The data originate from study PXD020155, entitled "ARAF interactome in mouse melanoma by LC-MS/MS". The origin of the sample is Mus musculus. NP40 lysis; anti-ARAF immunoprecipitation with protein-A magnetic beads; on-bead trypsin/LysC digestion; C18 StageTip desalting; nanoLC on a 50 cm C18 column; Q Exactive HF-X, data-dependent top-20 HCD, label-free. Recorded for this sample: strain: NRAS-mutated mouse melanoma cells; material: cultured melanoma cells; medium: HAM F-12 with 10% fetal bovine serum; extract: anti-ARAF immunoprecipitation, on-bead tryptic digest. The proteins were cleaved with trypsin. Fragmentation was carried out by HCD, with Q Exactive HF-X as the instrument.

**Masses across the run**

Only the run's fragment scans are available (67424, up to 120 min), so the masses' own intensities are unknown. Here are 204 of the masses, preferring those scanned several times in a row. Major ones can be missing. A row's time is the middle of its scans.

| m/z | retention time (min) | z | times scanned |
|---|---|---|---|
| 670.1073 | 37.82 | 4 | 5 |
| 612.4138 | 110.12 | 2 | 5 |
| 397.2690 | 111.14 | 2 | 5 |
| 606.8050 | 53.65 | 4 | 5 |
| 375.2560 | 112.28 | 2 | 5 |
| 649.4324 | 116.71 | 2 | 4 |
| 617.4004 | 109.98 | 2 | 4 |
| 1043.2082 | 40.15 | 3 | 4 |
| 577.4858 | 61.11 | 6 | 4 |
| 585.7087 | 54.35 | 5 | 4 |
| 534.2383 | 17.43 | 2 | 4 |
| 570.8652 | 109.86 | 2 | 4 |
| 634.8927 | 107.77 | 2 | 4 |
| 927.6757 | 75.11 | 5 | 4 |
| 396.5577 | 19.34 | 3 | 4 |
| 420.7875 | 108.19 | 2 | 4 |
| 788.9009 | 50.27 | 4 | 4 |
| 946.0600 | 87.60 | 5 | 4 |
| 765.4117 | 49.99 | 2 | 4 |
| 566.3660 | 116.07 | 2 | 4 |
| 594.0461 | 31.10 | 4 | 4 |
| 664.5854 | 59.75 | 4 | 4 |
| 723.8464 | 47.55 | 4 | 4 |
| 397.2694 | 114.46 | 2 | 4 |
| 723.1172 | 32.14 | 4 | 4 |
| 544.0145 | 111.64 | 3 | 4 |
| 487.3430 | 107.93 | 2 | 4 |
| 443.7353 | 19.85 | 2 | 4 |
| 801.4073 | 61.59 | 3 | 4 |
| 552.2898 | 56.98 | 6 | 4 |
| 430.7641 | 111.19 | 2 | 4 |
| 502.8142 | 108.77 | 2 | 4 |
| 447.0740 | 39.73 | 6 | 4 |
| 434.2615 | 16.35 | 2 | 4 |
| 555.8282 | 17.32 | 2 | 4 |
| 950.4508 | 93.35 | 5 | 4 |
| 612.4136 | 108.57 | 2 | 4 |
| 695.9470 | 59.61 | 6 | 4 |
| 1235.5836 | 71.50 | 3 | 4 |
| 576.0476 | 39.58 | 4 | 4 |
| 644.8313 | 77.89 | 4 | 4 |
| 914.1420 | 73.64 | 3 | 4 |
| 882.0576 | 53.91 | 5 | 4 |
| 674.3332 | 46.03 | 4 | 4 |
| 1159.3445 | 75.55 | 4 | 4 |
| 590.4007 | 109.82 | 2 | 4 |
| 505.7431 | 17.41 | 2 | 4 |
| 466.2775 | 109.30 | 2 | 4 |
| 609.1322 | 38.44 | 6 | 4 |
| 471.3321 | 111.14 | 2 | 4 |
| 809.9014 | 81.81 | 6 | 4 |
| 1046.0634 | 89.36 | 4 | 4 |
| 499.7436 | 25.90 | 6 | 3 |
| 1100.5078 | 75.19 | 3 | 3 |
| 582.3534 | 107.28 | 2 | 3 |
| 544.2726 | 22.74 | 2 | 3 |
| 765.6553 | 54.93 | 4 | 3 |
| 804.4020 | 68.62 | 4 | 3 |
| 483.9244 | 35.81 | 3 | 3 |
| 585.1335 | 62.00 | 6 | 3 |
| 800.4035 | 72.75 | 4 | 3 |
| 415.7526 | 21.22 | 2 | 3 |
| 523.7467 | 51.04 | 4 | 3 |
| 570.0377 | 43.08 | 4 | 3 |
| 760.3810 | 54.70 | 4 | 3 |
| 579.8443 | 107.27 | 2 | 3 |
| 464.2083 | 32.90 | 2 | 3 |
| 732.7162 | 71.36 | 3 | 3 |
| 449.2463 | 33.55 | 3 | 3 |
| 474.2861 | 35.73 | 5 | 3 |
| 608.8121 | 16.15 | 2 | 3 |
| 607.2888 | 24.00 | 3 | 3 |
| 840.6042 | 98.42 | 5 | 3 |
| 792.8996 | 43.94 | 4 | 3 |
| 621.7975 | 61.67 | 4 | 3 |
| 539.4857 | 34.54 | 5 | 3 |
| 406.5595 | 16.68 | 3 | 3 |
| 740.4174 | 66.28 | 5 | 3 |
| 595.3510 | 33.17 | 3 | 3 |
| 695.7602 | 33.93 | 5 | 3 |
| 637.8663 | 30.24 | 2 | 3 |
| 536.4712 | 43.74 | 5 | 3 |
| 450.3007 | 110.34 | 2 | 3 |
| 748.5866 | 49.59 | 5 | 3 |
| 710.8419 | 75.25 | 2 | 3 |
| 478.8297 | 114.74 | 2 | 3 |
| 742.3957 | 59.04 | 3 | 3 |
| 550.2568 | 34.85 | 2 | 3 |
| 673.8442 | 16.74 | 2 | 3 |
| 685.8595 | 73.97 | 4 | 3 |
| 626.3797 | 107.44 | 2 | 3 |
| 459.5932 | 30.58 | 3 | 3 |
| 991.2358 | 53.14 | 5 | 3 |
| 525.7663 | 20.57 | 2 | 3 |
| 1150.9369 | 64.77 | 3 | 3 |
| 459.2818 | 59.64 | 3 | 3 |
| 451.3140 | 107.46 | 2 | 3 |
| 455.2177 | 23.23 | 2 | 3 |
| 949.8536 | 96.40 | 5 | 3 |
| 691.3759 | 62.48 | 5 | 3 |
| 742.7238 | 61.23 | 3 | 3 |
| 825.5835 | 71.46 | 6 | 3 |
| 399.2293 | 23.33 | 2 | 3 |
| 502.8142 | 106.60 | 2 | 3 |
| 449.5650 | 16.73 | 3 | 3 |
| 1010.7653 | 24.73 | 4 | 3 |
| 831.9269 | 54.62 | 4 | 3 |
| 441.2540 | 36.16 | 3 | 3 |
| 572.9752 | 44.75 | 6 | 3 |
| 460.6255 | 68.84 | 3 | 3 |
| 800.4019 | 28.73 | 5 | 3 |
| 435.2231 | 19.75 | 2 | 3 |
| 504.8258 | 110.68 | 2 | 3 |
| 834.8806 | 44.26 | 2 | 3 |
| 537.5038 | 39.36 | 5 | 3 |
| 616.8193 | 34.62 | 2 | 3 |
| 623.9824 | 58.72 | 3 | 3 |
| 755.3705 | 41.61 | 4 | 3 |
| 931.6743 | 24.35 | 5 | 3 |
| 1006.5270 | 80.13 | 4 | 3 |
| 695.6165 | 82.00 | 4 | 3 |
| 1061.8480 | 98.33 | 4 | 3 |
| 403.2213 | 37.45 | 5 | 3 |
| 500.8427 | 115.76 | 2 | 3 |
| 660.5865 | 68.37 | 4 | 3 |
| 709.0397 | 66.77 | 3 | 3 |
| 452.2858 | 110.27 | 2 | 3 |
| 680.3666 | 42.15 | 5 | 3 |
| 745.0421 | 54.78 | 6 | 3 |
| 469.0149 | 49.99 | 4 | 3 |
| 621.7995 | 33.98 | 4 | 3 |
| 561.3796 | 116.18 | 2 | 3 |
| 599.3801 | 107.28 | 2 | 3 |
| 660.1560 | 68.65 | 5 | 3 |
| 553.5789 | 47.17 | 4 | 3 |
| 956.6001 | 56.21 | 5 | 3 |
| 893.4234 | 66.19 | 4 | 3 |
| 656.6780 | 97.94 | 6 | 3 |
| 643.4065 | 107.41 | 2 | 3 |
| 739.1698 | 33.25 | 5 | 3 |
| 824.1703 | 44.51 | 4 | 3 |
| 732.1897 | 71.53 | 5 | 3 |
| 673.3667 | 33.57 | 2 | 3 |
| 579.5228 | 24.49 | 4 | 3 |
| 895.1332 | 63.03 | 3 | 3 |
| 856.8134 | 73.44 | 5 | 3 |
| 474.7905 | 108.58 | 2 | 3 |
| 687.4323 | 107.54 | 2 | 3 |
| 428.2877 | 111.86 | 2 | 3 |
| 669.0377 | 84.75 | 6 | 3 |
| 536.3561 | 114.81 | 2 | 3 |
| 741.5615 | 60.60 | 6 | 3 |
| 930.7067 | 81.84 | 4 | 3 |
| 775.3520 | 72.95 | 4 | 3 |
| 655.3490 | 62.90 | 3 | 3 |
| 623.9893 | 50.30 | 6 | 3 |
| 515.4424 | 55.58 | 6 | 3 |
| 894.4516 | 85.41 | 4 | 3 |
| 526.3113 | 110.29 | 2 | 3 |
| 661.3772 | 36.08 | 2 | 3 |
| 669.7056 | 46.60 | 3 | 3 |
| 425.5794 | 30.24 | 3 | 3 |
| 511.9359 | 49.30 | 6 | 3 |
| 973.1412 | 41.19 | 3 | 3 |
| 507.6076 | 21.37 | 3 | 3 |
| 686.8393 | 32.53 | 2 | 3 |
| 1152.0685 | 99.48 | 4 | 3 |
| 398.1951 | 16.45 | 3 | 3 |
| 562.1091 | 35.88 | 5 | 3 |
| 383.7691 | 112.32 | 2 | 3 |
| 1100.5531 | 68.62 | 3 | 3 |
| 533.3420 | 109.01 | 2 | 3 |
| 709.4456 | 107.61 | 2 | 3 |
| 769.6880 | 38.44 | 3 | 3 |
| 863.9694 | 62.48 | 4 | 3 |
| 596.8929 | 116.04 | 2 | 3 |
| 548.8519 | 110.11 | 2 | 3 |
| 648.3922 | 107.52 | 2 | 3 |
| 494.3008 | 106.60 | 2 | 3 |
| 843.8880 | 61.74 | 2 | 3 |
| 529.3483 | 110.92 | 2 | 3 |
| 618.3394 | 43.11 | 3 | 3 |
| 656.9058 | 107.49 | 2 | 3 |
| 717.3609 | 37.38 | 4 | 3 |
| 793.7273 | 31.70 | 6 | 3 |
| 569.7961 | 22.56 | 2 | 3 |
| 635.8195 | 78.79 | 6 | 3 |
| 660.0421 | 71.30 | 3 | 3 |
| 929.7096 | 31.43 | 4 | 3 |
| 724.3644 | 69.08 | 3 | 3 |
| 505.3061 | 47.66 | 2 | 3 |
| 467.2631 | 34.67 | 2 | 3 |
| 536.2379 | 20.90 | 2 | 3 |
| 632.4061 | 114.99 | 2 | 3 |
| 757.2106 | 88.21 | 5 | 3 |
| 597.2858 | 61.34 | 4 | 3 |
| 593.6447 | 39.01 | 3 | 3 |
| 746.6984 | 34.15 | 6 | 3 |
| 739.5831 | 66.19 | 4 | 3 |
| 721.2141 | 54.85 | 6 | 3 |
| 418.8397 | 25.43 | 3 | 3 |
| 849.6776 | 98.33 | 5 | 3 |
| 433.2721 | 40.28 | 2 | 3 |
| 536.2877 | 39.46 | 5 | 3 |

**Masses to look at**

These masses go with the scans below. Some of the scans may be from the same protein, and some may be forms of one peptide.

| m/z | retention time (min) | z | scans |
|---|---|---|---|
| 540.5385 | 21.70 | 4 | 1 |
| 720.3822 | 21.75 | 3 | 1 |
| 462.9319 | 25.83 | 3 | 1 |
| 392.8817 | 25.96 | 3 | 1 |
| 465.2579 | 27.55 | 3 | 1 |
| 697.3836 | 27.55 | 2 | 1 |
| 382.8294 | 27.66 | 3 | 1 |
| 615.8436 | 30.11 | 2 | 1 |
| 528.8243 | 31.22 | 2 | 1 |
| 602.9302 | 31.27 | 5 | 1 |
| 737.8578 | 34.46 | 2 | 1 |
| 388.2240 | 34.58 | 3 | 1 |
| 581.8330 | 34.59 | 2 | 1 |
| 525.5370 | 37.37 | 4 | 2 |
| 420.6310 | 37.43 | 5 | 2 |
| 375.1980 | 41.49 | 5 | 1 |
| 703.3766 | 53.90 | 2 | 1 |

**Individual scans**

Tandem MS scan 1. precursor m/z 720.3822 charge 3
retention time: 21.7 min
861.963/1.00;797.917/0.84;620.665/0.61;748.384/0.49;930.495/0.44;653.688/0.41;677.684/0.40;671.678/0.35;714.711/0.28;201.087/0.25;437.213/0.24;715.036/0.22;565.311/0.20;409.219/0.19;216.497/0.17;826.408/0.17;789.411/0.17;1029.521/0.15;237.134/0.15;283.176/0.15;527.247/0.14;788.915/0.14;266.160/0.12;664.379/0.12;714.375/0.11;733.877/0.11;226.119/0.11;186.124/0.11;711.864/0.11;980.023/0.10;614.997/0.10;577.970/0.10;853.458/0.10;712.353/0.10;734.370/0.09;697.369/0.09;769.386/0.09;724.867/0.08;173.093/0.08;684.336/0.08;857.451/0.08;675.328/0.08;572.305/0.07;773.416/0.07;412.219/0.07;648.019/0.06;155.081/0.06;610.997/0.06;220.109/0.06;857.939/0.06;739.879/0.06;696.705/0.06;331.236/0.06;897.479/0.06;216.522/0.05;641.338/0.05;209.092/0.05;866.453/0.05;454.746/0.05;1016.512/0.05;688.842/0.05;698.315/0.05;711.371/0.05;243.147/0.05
Assignments: y6 (773.416) | y8 +NE (1016.512) | y12(2+) (748.384) | y13(2+) +V (797.917) | y14(2+) +K (861.963) | y15(2+) +H (930.495) | y15(3+) (620.665) | y16(2+) +V (980.023) | y16(3+) (653.688) | y17(3+) +E (696.705) | b2 +AE (201.087) | b4 +VH (437.213) | b5 +K (565.311) | b6 +V (664.379) | y12-NH3(2+) (739.879) | y13-H2O(2+) (788.915) | y13-NH3(2+) (789.411) | y14-NH3(2+) (853.458) | a2 (173.093) | a4 (409.219) | p-H2O(3+) (714.375) | p-NH3(3+) (714.711) | VH internal (237.134) | HK internal (266.160)
Suggested sequence: AEVHKVPRPENEQLRNDK
Assignment confidence: probable, 90%

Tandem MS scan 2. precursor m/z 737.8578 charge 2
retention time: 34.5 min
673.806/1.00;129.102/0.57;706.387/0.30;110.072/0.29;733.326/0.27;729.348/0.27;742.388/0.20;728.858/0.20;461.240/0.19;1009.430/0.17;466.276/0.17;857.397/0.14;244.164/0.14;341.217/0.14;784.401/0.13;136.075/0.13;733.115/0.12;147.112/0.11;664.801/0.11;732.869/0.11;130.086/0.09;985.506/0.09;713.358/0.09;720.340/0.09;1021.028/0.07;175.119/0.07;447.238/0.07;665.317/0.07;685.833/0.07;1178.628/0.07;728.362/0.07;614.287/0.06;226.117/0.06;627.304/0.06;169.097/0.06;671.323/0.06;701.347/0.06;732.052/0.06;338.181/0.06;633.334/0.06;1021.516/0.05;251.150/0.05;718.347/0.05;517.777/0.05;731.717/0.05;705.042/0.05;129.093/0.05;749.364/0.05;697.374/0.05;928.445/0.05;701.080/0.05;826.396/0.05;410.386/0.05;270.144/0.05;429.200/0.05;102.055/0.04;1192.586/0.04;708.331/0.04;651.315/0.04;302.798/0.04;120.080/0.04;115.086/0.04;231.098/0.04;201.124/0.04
Assignments: y1 +K (147.112) | y3 +YR (466.276) | y5 +FE (742.388) | y7 +AD (928.445) | b7 (733.326) | b9 +FE (1009.430) | b11(2+) +YR (664.801) | y1-H2O (129.102) | y1-NH3 (130.086) | p-H2O(2+) (728.858) | p-NH3(2+) (729.348) | Imm-E (102.055) | Imm-F (120.080) | Imm-Y (136.075)
Suggested sequence: GGREFADFEYRK
Assignment confidence: probable, 90%

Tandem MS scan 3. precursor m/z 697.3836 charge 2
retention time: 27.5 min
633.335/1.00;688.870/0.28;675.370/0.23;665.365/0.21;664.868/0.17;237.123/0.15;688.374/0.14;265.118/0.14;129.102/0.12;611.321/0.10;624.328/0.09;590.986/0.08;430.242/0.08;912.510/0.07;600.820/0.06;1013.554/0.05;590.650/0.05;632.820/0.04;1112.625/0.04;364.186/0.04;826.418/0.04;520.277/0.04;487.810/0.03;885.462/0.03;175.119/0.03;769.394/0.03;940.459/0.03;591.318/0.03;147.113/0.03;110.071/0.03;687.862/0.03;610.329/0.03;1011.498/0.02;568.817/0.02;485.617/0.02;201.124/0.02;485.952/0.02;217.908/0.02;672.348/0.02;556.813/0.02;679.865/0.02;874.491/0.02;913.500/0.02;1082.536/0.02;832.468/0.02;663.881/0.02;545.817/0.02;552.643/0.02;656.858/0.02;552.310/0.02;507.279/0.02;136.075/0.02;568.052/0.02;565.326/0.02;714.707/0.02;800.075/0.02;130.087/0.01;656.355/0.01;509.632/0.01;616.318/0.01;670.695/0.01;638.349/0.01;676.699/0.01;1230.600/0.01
Assignments: y1 +K (147.113) | y4 +PFE (520.277) | y6 +RR (832.468) | y9(2+) +VTP (565.326) | b2 +TY (265.118) | b3 +V (364.186) | b7 (874.491) | b10(2+) +PFE (624.328) | y1-H2O (129.102) | y1-NH3 (130.087) | y7-NH3 (912.510) | y8-NH3 (1013.554) | y8-NH3(2+) (507.279) | y9-NH3 (1112.625) | y9-NH3(2+) (556.813) | y10-NH3(2+) (638.349) | a2 (237.123) | p-H2O(2+) (688.374) | p-NH3(2+) (688.870) | Imm-Y (136.075)
Suggested sequence: TYVTPRRPFEK
Assignment confidence: confident, 99%

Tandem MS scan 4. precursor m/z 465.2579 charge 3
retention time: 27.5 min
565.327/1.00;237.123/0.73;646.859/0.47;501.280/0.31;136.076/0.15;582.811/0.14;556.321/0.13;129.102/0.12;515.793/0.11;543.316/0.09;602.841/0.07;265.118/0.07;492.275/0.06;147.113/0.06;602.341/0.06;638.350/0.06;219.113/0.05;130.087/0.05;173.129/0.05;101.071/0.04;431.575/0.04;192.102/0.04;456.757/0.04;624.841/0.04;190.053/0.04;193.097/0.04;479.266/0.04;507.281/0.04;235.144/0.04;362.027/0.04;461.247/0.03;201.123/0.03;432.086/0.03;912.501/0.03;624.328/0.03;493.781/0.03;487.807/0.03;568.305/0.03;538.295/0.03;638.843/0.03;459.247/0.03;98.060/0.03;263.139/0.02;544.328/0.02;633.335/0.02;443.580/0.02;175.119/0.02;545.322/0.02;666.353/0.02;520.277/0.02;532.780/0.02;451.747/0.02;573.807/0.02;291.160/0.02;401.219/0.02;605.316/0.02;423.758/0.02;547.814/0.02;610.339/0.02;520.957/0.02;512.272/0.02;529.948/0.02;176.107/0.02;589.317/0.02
Same neutral mass as scan 3, at another charge and at about the same time. Shared peaks include that scan's b2, b10(2+), y1, y4 and y9(2+).
Assignments: y1 +K (147.113) | y4 +PFE (520.277) | y8(2+) (515.793) | y9(2+) +V (565.327) | y10(2+) +Y (646.859) | y10(3+) (431.575) | b2 +TY (265.118) | b10(2+) (624.328) | y1-H2O (129.102) | y1-NH3 (130.087) | y7-NH3 (912.501) | y7-NH3(2+) (456.757) | y8-NH3(2+) (507.281) | y9-H2O(2+) (556.321) | y10-NH3(2+) (638.350) | a2 (237.123) | VT-CO internal (173.129) | VT internal (201.123) | YV-CO internal (235.144) | YV internal (263.139) | Imm-Y (136.076)
Suggested sequence: TYVTPRRPFEK
Assignment confidence: confident, 98%

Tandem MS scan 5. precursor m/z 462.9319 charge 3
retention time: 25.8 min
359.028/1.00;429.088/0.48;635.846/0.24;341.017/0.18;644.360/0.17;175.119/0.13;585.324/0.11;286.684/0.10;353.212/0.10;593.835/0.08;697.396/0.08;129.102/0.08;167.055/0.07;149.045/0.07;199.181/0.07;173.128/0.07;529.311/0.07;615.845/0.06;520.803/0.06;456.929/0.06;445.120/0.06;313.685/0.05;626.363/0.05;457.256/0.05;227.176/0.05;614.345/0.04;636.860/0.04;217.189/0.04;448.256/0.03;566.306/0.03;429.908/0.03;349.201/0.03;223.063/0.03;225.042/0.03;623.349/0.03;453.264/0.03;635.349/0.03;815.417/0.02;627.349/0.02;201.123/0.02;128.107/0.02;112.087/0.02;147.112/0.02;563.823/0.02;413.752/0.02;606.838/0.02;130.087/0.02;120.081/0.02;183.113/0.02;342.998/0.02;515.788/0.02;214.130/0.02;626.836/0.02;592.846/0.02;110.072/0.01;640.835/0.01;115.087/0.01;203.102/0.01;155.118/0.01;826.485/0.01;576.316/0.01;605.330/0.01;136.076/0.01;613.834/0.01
Assignments: y1 +R (175.119) | y4(2+) +LQR (286.684) | y8(2+) (529.311) | y8(3+) (353.212) | y9(2+) +E (593.835) | y10(2+) +T (644.360) | y10(3+) (429.908) | b2 +VT (201.123) | b7 (815.417) | b10(2+) +LQR (606.838) | y8-NH3(2+) (520.803) | y9-NH3(2+) (585.324) | y10-H2O(2+) (635.349) | y10-NH3(2+) (635.846) | b2-H2O (183.113) | a2 (173.128) | p-H2O(3+) (456.929) | p-NH3(3+) (457.256) | Imm-R-NH3 (112.087)
Suggested sequence: VTELRSELQRR
Assignment confidence: confident, 99%

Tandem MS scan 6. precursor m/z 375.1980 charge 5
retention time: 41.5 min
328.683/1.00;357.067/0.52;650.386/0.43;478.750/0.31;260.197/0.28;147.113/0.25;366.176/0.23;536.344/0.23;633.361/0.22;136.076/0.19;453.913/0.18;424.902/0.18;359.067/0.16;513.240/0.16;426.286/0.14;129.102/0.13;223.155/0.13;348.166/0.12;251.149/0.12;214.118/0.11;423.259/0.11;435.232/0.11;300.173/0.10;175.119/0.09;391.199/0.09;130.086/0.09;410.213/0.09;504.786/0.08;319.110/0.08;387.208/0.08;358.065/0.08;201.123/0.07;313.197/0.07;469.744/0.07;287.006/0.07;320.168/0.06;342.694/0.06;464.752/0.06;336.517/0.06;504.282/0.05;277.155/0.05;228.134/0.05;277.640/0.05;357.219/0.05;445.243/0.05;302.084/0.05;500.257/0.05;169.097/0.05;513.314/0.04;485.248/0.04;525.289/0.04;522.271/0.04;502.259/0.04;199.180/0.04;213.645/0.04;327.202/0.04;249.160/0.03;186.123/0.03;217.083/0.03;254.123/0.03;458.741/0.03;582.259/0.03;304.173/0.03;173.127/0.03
Assignments: y1 +R (175.119) | y6(2+) (300.173) | y7(2+) +G (328.683) | y8(2+) +Y (410.213) | y9(2+) +P (458.741) | y10(2+) +S (502.259) | y11(3+) +R (387.208) | y12(3+) +L (424.902) | y13(3+) +S (453.913) | b2 +HI (251.149) | b3 +D (366.176) | b4 +F (513.240) | b7(2+) +SLR (435.232) | b8(2+) +S (478.750) | y5-NH3 (525.289) | y7-NH3(2+) (320.168) | b3-H2O (348.166) | b8-H2O(2+) (469.744) | a2 (223.155) | a4 (485.248) | SL-CO internal (173.127) | SL internal (201.123) | Imm-Y (136.076)
Suggested sequence: HIDFSLRSPYGGGRPGR
Assignment confidence: confident, 99%

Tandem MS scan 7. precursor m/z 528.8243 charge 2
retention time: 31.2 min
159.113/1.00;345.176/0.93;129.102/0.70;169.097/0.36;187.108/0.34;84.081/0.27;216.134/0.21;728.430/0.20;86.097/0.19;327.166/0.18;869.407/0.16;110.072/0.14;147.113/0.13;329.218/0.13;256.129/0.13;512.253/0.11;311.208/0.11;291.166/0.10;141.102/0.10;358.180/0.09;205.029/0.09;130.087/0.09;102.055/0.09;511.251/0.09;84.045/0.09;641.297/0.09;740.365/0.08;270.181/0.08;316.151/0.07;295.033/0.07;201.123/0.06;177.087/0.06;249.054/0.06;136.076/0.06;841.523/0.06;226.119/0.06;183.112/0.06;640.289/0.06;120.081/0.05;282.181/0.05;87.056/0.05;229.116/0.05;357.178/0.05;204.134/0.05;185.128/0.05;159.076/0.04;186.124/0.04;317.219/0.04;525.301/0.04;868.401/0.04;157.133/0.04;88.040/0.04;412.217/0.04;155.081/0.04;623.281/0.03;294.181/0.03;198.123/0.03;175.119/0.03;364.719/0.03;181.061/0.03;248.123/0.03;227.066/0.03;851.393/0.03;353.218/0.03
Assignments: y1 +K (147.113) | y2 +G (204.134) | y3 +L (317.219) | y7 (728.430) | y7(2+) (364.719) | b2 +SK (216.134) | b3 +L (329.218) | y1-H2O (129.102) | y1-NH3 (130.087) | y2-H2O (186.124) | y2-NH3 (187.108) | b2-H2O (198.123) | b3-H2O (311.208) | VLG internal (270.181) | PNTV internal (412.217) | PNTVL internal (525.301) | Imm-K-NH3 (84.081) | Imm-L/I (86.097) | Imm-N (87.056)
Suggested sequence: SKLPNTVLGK
Assignment confidence: confident, 99%
Another precursor seems to contribute: SVEVEGYGSK/2 at m/z 527.76, with y3 (291.166) | b3 (316.151) | y5 (511.251) | y6 (640.289) | y8 (868.401)

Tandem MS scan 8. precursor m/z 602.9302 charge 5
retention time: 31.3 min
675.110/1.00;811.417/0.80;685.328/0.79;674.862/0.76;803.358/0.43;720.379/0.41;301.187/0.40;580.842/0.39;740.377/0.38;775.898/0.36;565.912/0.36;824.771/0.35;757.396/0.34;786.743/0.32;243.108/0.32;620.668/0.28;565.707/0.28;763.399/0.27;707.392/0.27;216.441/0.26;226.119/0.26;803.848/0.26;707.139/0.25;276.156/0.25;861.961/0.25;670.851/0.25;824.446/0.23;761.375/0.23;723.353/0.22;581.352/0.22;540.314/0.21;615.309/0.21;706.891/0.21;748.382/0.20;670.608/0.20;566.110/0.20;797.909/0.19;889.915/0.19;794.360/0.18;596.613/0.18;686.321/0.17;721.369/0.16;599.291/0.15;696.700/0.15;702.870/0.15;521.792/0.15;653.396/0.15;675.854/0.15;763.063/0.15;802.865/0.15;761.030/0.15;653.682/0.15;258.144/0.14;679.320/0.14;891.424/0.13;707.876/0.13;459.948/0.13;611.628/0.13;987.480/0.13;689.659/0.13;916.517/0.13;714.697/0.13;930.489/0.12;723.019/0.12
Compared with scan 1, the neutral mass is about 851.49 Da heavier. Recurring here: scan 1's y12(2+), y13(2+), y14(2+), y15(2+), y15(3+), y16(3+) and y17(3+).
Assignments: y12(2+) (748.382) | y13(2+) +V (797.909) | y14(2+) +K (861.961) | y15(2+) +H (930.489) | y15(3+) (620.668) | y16(3+) +V (653.682) | y17(3+) +E (696.700) | y18(3+) +A (720.379) | y19(3+) +Q (763.063) | y20(3+) +A (786.743) | y21(3+) +L (824.446) | y24(5+) +KPQ (565.707) | b5 (540.314) | b6 +L (653.396) | y24(5+) 13C (565.912) | y24(5+) 13C2 (566.110) | y19(3+) 13C (763.399)
Suggested sequence: SVKPQLAQAEVHKVPRPENEQLRNDK
Assignment confidence: probable, 90%

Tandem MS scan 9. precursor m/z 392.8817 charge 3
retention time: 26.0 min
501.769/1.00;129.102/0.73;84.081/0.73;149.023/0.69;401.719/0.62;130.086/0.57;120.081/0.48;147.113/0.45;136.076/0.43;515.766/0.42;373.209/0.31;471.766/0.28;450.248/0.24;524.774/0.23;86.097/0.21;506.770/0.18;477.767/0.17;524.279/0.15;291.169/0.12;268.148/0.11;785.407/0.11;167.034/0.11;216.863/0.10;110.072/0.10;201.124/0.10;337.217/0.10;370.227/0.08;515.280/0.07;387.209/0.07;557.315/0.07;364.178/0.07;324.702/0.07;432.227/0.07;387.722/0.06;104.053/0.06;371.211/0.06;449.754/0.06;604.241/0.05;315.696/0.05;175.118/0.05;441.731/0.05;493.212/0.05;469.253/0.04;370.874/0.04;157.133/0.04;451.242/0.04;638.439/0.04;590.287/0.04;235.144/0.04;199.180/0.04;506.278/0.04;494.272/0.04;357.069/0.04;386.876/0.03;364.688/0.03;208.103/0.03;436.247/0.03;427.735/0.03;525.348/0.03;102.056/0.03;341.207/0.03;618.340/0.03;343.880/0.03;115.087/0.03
Assignments: y1 +K (147.113) | y4 +GPM (432.227) | y9(2+) (515.280) | b5(2+) (315.696) | b6(2+) +D (373.209) | b7(2+) +G (401.719) | b8(2+) +P (450.248) | b9(2+) +M (515.766) | y1-H2O (129.102) | y1-NH3 (130.086) | y4-NH3(2+) (208.103) | y8-H2O(2+) (477.767) | y9-H2O(2+) (506.278) | b7-NH3 (785.407) | b8-NH3(2+) (441.731) | p-H2O(3+) (386.876) | p-NH3(3+) (387.209) | Imm-K-NH3 (84.081) | Imm-L/I (86.097) | Imm-M (104.053) | Imm-F (120.081)
Suggested sequence: FGIRRDGPMK
Assignment confidence: confident, 99%

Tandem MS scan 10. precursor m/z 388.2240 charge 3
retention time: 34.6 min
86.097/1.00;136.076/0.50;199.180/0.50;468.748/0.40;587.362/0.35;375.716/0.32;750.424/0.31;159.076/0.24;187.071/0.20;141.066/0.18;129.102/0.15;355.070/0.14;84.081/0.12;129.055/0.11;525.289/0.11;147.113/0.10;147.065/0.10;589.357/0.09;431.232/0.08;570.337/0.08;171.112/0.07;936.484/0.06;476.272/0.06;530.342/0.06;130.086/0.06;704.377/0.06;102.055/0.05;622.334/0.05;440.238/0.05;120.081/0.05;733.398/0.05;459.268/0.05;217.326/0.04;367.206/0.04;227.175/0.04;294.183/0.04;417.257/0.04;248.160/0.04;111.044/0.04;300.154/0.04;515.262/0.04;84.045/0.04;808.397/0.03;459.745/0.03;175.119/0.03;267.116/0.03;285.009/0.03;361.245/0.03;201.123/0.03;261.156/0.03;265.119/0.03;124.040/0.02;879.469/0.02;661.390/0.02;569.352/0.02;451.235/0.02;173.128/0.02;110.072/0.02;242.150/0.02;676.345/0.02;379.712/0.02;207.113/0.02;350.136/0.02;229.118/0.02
Assignments: y1 +K (147.113) | y2 +N (261.156) | y3 +R (417.257) | y4 +L (530.342) | y5 +G (587.362) | y5(2+) (294.183) | y6 +Y (750.424) | y6(2+) (375.716) | y7 +E (879.469) | y7(2+) (440.238) | y8 +G (936.484) | y8(2+) (468.748) | y9(2+) +I (525.289) | b2 +LI (227.175) | y1-H2O (129.102) | y1-NH3 (130.086) | y5-NH3 (570.337) | y6-NH3 (733.398) | y6-NH3(2+) (367.206) | y7-H2O(2+) (431.232) | y8-H2O(2+) (459.745) | a2 (199.180) | GE-CO internal (159.076) | IG internal (171.112) | GE internal (187.071) | IGE internal (300.154) | GEY internal (350.136) | Imm-E-H2O (84.045) | Imm-K-NH3 (84.081) | Imm-L/I (86.097) | Imm-E (102.055) | Imm-Y (136.076)
Suggested sequence: LIGEYGLRNK
Assignment confidence: confident, 99%

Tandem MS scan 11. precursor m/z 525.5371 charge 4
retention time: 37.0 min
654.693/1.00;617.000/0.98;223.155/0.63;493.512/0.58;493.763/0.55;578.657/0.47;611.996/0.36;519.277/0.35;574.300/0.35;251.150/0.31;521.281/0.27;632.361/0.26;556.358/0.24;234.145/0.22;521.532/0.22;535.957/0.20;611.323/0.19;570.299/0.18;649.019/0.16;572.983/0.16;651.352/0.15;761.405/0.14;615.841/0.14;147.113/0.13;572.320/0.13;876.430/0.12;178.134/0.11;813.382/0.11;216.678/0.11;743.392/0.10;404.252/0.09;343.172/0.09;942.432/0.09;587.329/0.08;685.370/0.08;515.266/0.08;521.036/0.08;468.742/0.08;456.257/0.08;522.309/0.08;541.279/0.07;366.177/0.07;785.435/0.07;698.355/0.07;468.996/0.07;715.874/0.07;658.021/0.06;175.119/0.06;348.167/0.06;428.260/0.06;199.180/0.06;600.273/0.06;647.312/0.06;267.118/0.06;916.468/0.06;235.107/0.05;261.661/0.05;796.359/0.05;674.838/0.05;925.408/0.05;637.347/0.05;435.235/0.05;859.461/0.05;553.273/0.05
Relative to scan 6, the neutral mass is about 227.17 Da heavier. Shared peaks include that scan's b2, b3 and b7(2+). Moved by the same mass, divided by the ion's charge: scan 6's y9(2+) to 572.320 (y11(2+) here), y10(2+) to 615.841 (y12(2+) here).
Assignments: y1 +K (147.113) | y5 (556.358) | y11(2+) (572.320) | y12(2+) +S (615.841) | y16(3+) (578.657) | y17(3+) +D (617.000) | y18(3+) +I (654.693) | b2 +HI (251.150) | b3 +D (366.177) | b5 +FS (600.273) | b7(2+) +LR (435.235) | b14(3+) (515.266) | y13-NH3(2+) (685.370) | y15-NH3(2+) (785.435) | b3-H2O (348.167) | a2 (223.155) | p-H2O(4+) (521.036) | p-NH3(4+) (521.281) | FS internal (235.107) | p-NH3(4+) 13C (521.532)
Suggested sequence: HIDFSLRSPYGGGRPGRVK
Assignment confidence: probable, 90%

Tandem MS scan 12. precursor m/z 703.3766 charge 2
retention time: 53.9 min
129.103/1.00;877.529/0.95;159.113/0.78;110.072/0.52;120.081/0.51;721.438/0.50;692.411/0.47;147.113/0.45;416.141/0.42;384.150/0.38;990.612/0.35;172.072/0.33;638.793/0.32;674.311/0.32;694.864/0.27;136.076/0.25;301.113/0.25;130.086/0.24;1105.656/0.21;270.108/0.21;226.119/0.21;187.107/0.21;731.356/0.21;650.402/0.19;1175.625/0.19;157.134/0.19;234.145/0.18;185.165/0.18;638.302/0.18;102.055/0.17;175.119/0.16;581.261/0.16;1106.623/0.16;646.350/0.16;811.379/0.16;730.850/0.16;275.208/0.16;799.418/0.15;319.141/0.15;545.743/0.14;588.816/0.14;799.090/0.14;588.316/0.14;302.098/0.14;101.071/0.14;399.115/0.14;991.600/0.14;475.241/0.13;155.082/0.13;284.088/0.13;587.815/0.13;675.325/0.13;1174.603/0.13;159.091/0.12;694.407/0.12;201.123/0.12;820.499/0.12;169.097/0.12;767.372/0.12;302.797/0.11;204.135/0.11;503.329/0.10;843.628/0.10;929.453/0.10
Assignments: y1 +K (147.113) | y2 +S (234.145) | y4 +RI (503.329) | y5 +F (650.402) | y6 +A (721.438) | y7 +V (820.499) | y8 +G (877.529) | y9 +L (990.612) | y12(2+) +GED (646.350) | b2 +NG (172.072) | b3 +E (301.113) | b4 +D (416.141) | y1-H2O (129.103) | y1-NH3 (130.086) | b3-NH3 (284.088) | b4-NH3 (399.115) | p-NH3(2+) (694.864) | GED internal (302.098) | Imm-E (102.055) | Imm-F (120.081)
Suggested sequence: NGEDLGVAFRISK
Assignment confidence: confident, 99%

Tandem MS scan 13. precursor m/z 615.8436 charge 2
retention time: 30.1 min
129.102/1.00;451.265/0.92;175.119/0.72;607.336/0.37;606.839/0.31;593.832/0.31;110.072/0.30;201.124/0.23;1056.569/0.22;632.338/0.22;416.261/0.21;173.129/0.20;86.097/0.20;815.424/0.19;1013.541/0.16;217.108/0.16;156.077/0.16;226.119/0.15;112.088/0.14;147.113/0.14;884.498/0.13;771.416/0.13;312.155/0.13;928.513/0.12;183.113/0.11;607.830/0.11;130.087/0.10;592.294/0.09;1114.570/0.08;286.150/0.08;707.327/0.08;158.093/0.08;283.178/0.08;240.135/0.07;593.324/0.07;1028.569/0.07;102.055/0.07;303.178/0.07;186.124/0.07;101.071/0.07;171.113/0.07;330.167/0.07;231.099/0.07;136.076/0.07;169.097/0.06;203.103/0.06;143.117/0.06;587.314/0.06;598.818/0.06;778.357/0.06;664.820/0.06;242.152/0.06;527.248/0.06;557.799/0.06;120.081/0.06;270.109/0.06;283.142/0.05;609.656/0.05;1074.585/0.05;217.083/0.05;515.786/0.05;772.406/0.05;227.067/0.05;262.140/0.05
Against scan 5, this peptide measures about 156.10 Da lighter. Shared peaks include scan 5's b2, b7 and y1. Moved by the same mass, divided by the ion's charge: scan 5's y8(2+) to 451.265 (y7(2+) here), y9(2+) to 515.786 (y8(2+) here).
Assignments: y1 +R (175.119) | y2 +Q (303.178) | y3 +L (416.261) | y5 +SE (632.338) | y7(2+) +LR (451.265) | y8(2+) +E (515.786) | b2 +VT (201.124) | b3 +E (330.167) | b7 (815.424) | b8 +L (928.513) | b9 +Q (1056.569) | y1-NH3 (158.093) | y2-NH3 (286.150) | y6-NH3 (771.416) | y7-NH3 (884.498) | y8-NH3 (1013.541) | y9-NH3(2+) (557.799) | b2-H2O (183.113) | b3-H2O (312.155) | a2 (173.129) | a9 (1028.569) | p-H2O(2+) (606.839) | p-NH3(2+) (607.336) | TE-CO internal (203.103) | SE internal (217.083) | TE internal (231.099) | LQ internal (242.152) | Imm-L/I (86.097) | Imm-Q (101.071) | Imm-E (102.055) | Imm-R-NH3 (112.088)
Suggested sequence: VTELRSELQR
Assignment confidence: confident, 99%

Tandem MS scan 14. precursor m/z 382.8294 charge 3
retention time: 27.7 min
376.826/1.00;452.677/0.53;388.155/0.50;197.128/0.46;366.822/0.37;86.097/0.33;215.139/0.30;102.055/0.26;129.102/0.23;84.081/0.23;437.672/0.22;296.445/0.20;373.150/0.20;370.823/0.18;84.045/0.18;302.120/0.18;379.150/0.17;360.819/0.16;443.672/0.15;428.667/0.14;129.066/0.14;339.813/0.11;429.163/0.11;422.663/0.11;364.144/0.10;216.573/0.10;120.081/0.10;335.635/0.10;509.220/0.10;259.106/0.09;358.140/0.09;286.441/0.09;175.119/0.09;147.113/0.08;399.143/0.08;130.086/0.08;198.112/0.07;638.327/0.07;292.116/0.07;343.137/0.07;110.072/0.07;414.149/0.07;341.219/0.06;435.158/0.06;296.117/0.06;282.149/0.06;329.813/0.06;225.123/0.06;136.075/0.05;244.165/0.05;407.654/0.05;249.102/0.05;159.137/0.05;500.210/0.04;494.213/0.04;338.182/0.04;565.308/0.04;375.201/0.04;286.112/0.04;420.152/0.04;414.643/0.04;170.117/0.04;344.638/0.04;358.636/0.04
Assignments: no ion series assigned
Suggested sequence: unidentified

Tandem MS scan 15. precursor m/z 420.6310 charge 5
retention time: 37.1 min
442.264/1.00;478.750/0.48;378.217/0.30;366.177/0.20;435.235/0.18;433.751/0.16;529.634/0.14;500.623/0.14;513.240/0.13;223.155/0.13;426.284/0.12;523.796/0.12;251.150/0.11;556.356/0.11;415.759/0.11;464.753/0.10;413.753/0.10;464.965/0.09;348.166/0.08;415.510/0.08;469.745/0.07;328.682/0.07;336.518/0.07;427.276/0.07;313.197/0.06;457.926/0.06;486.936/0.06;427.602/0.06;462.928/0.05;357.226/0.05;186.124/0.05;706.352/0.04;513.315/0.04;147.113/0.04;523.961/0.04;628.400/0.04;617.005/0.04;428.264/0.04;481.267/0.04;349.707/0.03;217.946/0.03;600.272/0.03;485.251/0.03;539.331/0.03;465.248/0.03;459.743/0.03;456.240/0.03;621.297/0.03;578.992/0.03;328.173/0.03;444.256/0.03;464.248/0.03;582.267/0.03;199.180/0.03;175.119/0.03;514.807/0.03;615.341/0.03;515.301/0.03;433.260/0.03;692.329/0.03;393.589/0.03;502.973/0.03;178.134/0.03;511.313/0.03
The same neutral mass as scan 11, in a different charge state and at about the same time. The peaks in common include that scan's b2, b3, b5, b7(2+), y1, y5 and y17(3+).
Assignments: y1 +K (147.113) | y5 (556.356) | y5(3+) (186.124) | y8(2+) +GGR (413.753) | y9(2+) +G (442.264) | y10(2+) +Y (523.796) | y13(3+) +RSP (462.928) | y14(3+) +L (500.623) | y15(3+) +S (529.634) | y17(3+) +DF (617.005) | b2 +HI (251.150) | b3 +D (366.177) | b4 +F (513.240) | b5 +S (600.272) | b7(2+) +LR (435.235) | b8(2+) +S (478.750) | y5-NH3 (539.331) | y9-NH3(2+) (433.751) | b3-H2O (348.166) | b5-H2O (582.267) | b8-H2O(2+) (469.745) | a2 (223.155) | a4 (485.251) | GRV internal (313.197) | GGGR internal (328.173) | SLR internal (357.226) | SLRS internal (444.256)
Suggested sequence: HIDFSLRSPYGGGRPGRVK
Assignment confidence: confident, 99%

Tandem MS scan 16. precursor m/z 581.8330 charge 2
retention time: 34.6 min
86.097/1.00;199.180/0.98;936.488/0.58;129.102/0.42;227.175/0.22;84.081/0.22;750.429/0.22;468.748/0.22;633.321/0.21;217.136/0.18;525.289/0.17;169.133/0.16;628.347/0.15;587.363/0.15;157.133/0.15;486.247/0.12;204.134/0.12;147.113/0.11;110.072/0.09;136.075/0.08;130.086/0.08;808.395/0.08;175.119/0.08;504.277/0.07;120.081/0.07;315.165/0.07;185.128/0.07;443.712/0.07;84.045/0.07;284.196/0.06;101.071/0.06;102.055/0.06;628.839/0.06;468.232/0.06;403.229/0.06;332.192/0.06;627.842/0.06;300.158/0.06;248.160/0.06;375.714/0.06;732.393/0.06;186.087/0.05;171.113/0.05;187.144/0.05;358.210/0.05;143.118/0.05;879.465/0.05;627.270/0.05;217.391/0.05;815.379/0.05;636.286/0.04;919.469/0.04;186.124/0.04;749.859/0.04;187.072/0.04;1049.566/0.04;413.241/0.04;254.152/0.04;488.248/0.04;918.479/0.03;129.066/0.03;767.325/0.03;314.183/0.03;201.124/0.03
The same neutral mass as scan 10, at another charge and at about the same time. The peaks in common include scan 10's y1, y5, y6, y6(2+), y7, y8, y8(2+) and y9(2+).
Assignments: y1 +K (147.113) | y5 (587.363) | y6 +Y (750.429) | y6(2+) (375.714) | y7 +E (879.465) | y8 +G (936.488) | y8(2+) (468.748) | y9 +I (1049.566) | y9(2+) (525.289) | b2 +LI (227.175) | b3 +G (284.196) | b4 +E (413.241) | b6 +YG (633.321) | y1-H2O (129.102) | y1-NH3 (130.086) | y8-H2O (918.479) | y8-NH3 (919.469) | a2 (199.180) | IG-CO internal (143.118) | IG internal (171.113) | GE internal (187.072) | IGE internal (300.158) | Imm-E-H2O (84.045) | Imm-K-NH3 (84.081) | Imm-L/I (86.097) | Imm-E (102.055) | Imm-Y (136.075)
Suggested sequence: LIGEYGLRNK
Assignment confidence: confident, 99%

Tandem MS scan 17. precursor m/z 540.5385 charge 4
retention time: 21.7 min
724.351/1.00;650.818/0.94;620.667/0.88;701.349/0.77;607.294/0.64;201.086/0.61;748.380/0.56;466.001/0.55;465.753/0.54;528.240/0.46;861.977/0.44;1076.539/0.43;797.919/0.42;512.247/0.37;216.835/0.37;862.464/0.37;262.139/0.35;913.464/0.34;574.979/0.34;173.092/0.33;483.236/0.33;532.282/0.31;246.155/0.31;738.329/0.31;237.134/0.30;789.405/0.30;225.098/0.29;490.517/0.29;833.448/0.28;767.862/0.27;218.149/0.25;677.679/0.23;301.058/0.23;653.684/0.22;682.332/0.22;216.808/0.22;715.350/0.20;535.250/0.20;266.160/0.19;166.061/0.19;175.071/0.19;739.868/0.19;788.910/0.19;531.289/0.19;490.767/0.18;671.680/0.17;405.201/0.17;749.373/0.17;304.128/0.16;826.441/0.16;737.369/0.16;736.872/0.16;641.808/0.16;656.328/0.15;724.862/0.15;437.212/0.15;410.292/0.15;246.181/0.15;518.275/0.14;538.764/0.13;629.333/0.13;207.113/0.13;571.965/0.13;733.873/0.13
Same neutral mass as scan 1, at another charge and at about the same time. The peaks in common include that scan's b2, b4, y12(2+), y13(2+), y14(2+), y15(3+) and y16(3+).
Assignments: y2 +DK (262.139) | y4 +RN (532.282) | y12(2+) (748.380) | y13(2+) +V (797.919) | y14(2+) +K (861.977) | y14(3+) (574.979) | y15(3+) +H (620.667) | y15(4+) (465.753) | y16(3+) +V (653.684) | y16(4+) (490.517) | b2 +AE (201.086) | b4 +VH (437.212) | b11(2+) (629.333) | b17(3+) (671.680) | y12-NH3(2+) (739.868) | y13-H2O(2+) (788.910) | y13-NH3(2+) (789.405) | b13-NH3(2+) (749.373) | a2 (173.092) | y15(4+) 13C (466.001) | y16(4+) 13C (490.767)
Suggested sequence: AEVHKVPRPENEQLRNDK
Assignment confidence: confident, 99%

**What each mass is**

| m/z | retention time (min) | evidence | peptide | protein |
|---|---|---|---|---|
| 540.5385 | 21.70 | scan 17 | AEVHKVPRPENEQLRNDK | Lsm14a |
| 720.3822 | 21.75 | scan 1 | AEVHKVPRPENEQLRNDK | Lsm14a |
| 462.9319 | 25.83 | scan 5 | VTELRSELQRR | Hnrnpul2 |
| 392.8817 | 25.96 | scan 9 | FGIRRDGPMK | Lsm14a |
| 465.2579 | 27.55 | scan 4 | TYVTPRRPFEK | Rps9 |
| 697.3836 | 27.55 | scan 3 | TYVTPRRPFEK | Rps9 |
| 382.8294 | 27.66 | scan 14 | unassigned | - |
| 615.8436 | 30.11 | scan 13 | VTELRSELQR | Hnrnpul2 |
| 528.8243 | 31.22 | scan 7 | SKLPNTVLGK | Ehd1 |
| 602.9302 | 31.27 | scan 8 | SVKPQLAQAEVHKVPRPENEQLRNDK | a variant or close relative of Lsm14a |
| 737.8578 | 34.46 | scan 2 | GGREFADFEYRK | Lsm14a |
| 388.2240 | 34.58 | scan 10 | LIGEYGLRNK | Rps9 |
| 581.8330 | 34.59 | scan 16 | LIGEYGLRNK | Rps9 |
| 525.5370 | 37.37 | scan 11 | HIDFSLRSPYGGGRPGRVK | Rps9 |
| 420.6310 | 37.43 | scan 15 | HIDFSLRSPYGGGRPGRVK | Rps9 |
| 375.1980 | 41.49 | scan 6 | HIDFSLRSPYGGGRPGR | Rps9 |
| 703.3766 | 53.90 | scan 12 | NGEDLGVAFRISK | Hnrnpul2 |

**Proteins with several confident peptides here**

- Scans 1, 2, 8, 9 and 17: 4 peptides of Protein LSM14 homolog A (Lsm14a, Q8K2F8) or of its close relatives.
- Scans 3, 4, 6, 10, 11, 15 and 16: 4 peptides of Small ribosomal subunit protein uS4 (Rps9, Q6ZWN5). These scans cover residues 12-22, 31-40 and 156-174 of its 194 residues.
- Scans 5, 12 and 13: 3 peptides of Heterogeneous nuclear ribonucleoprotein U-like protein 2 (Hnrnpul2, Q00PI9). These scans cover residues 8-18 and 377-389 of its 745 residues.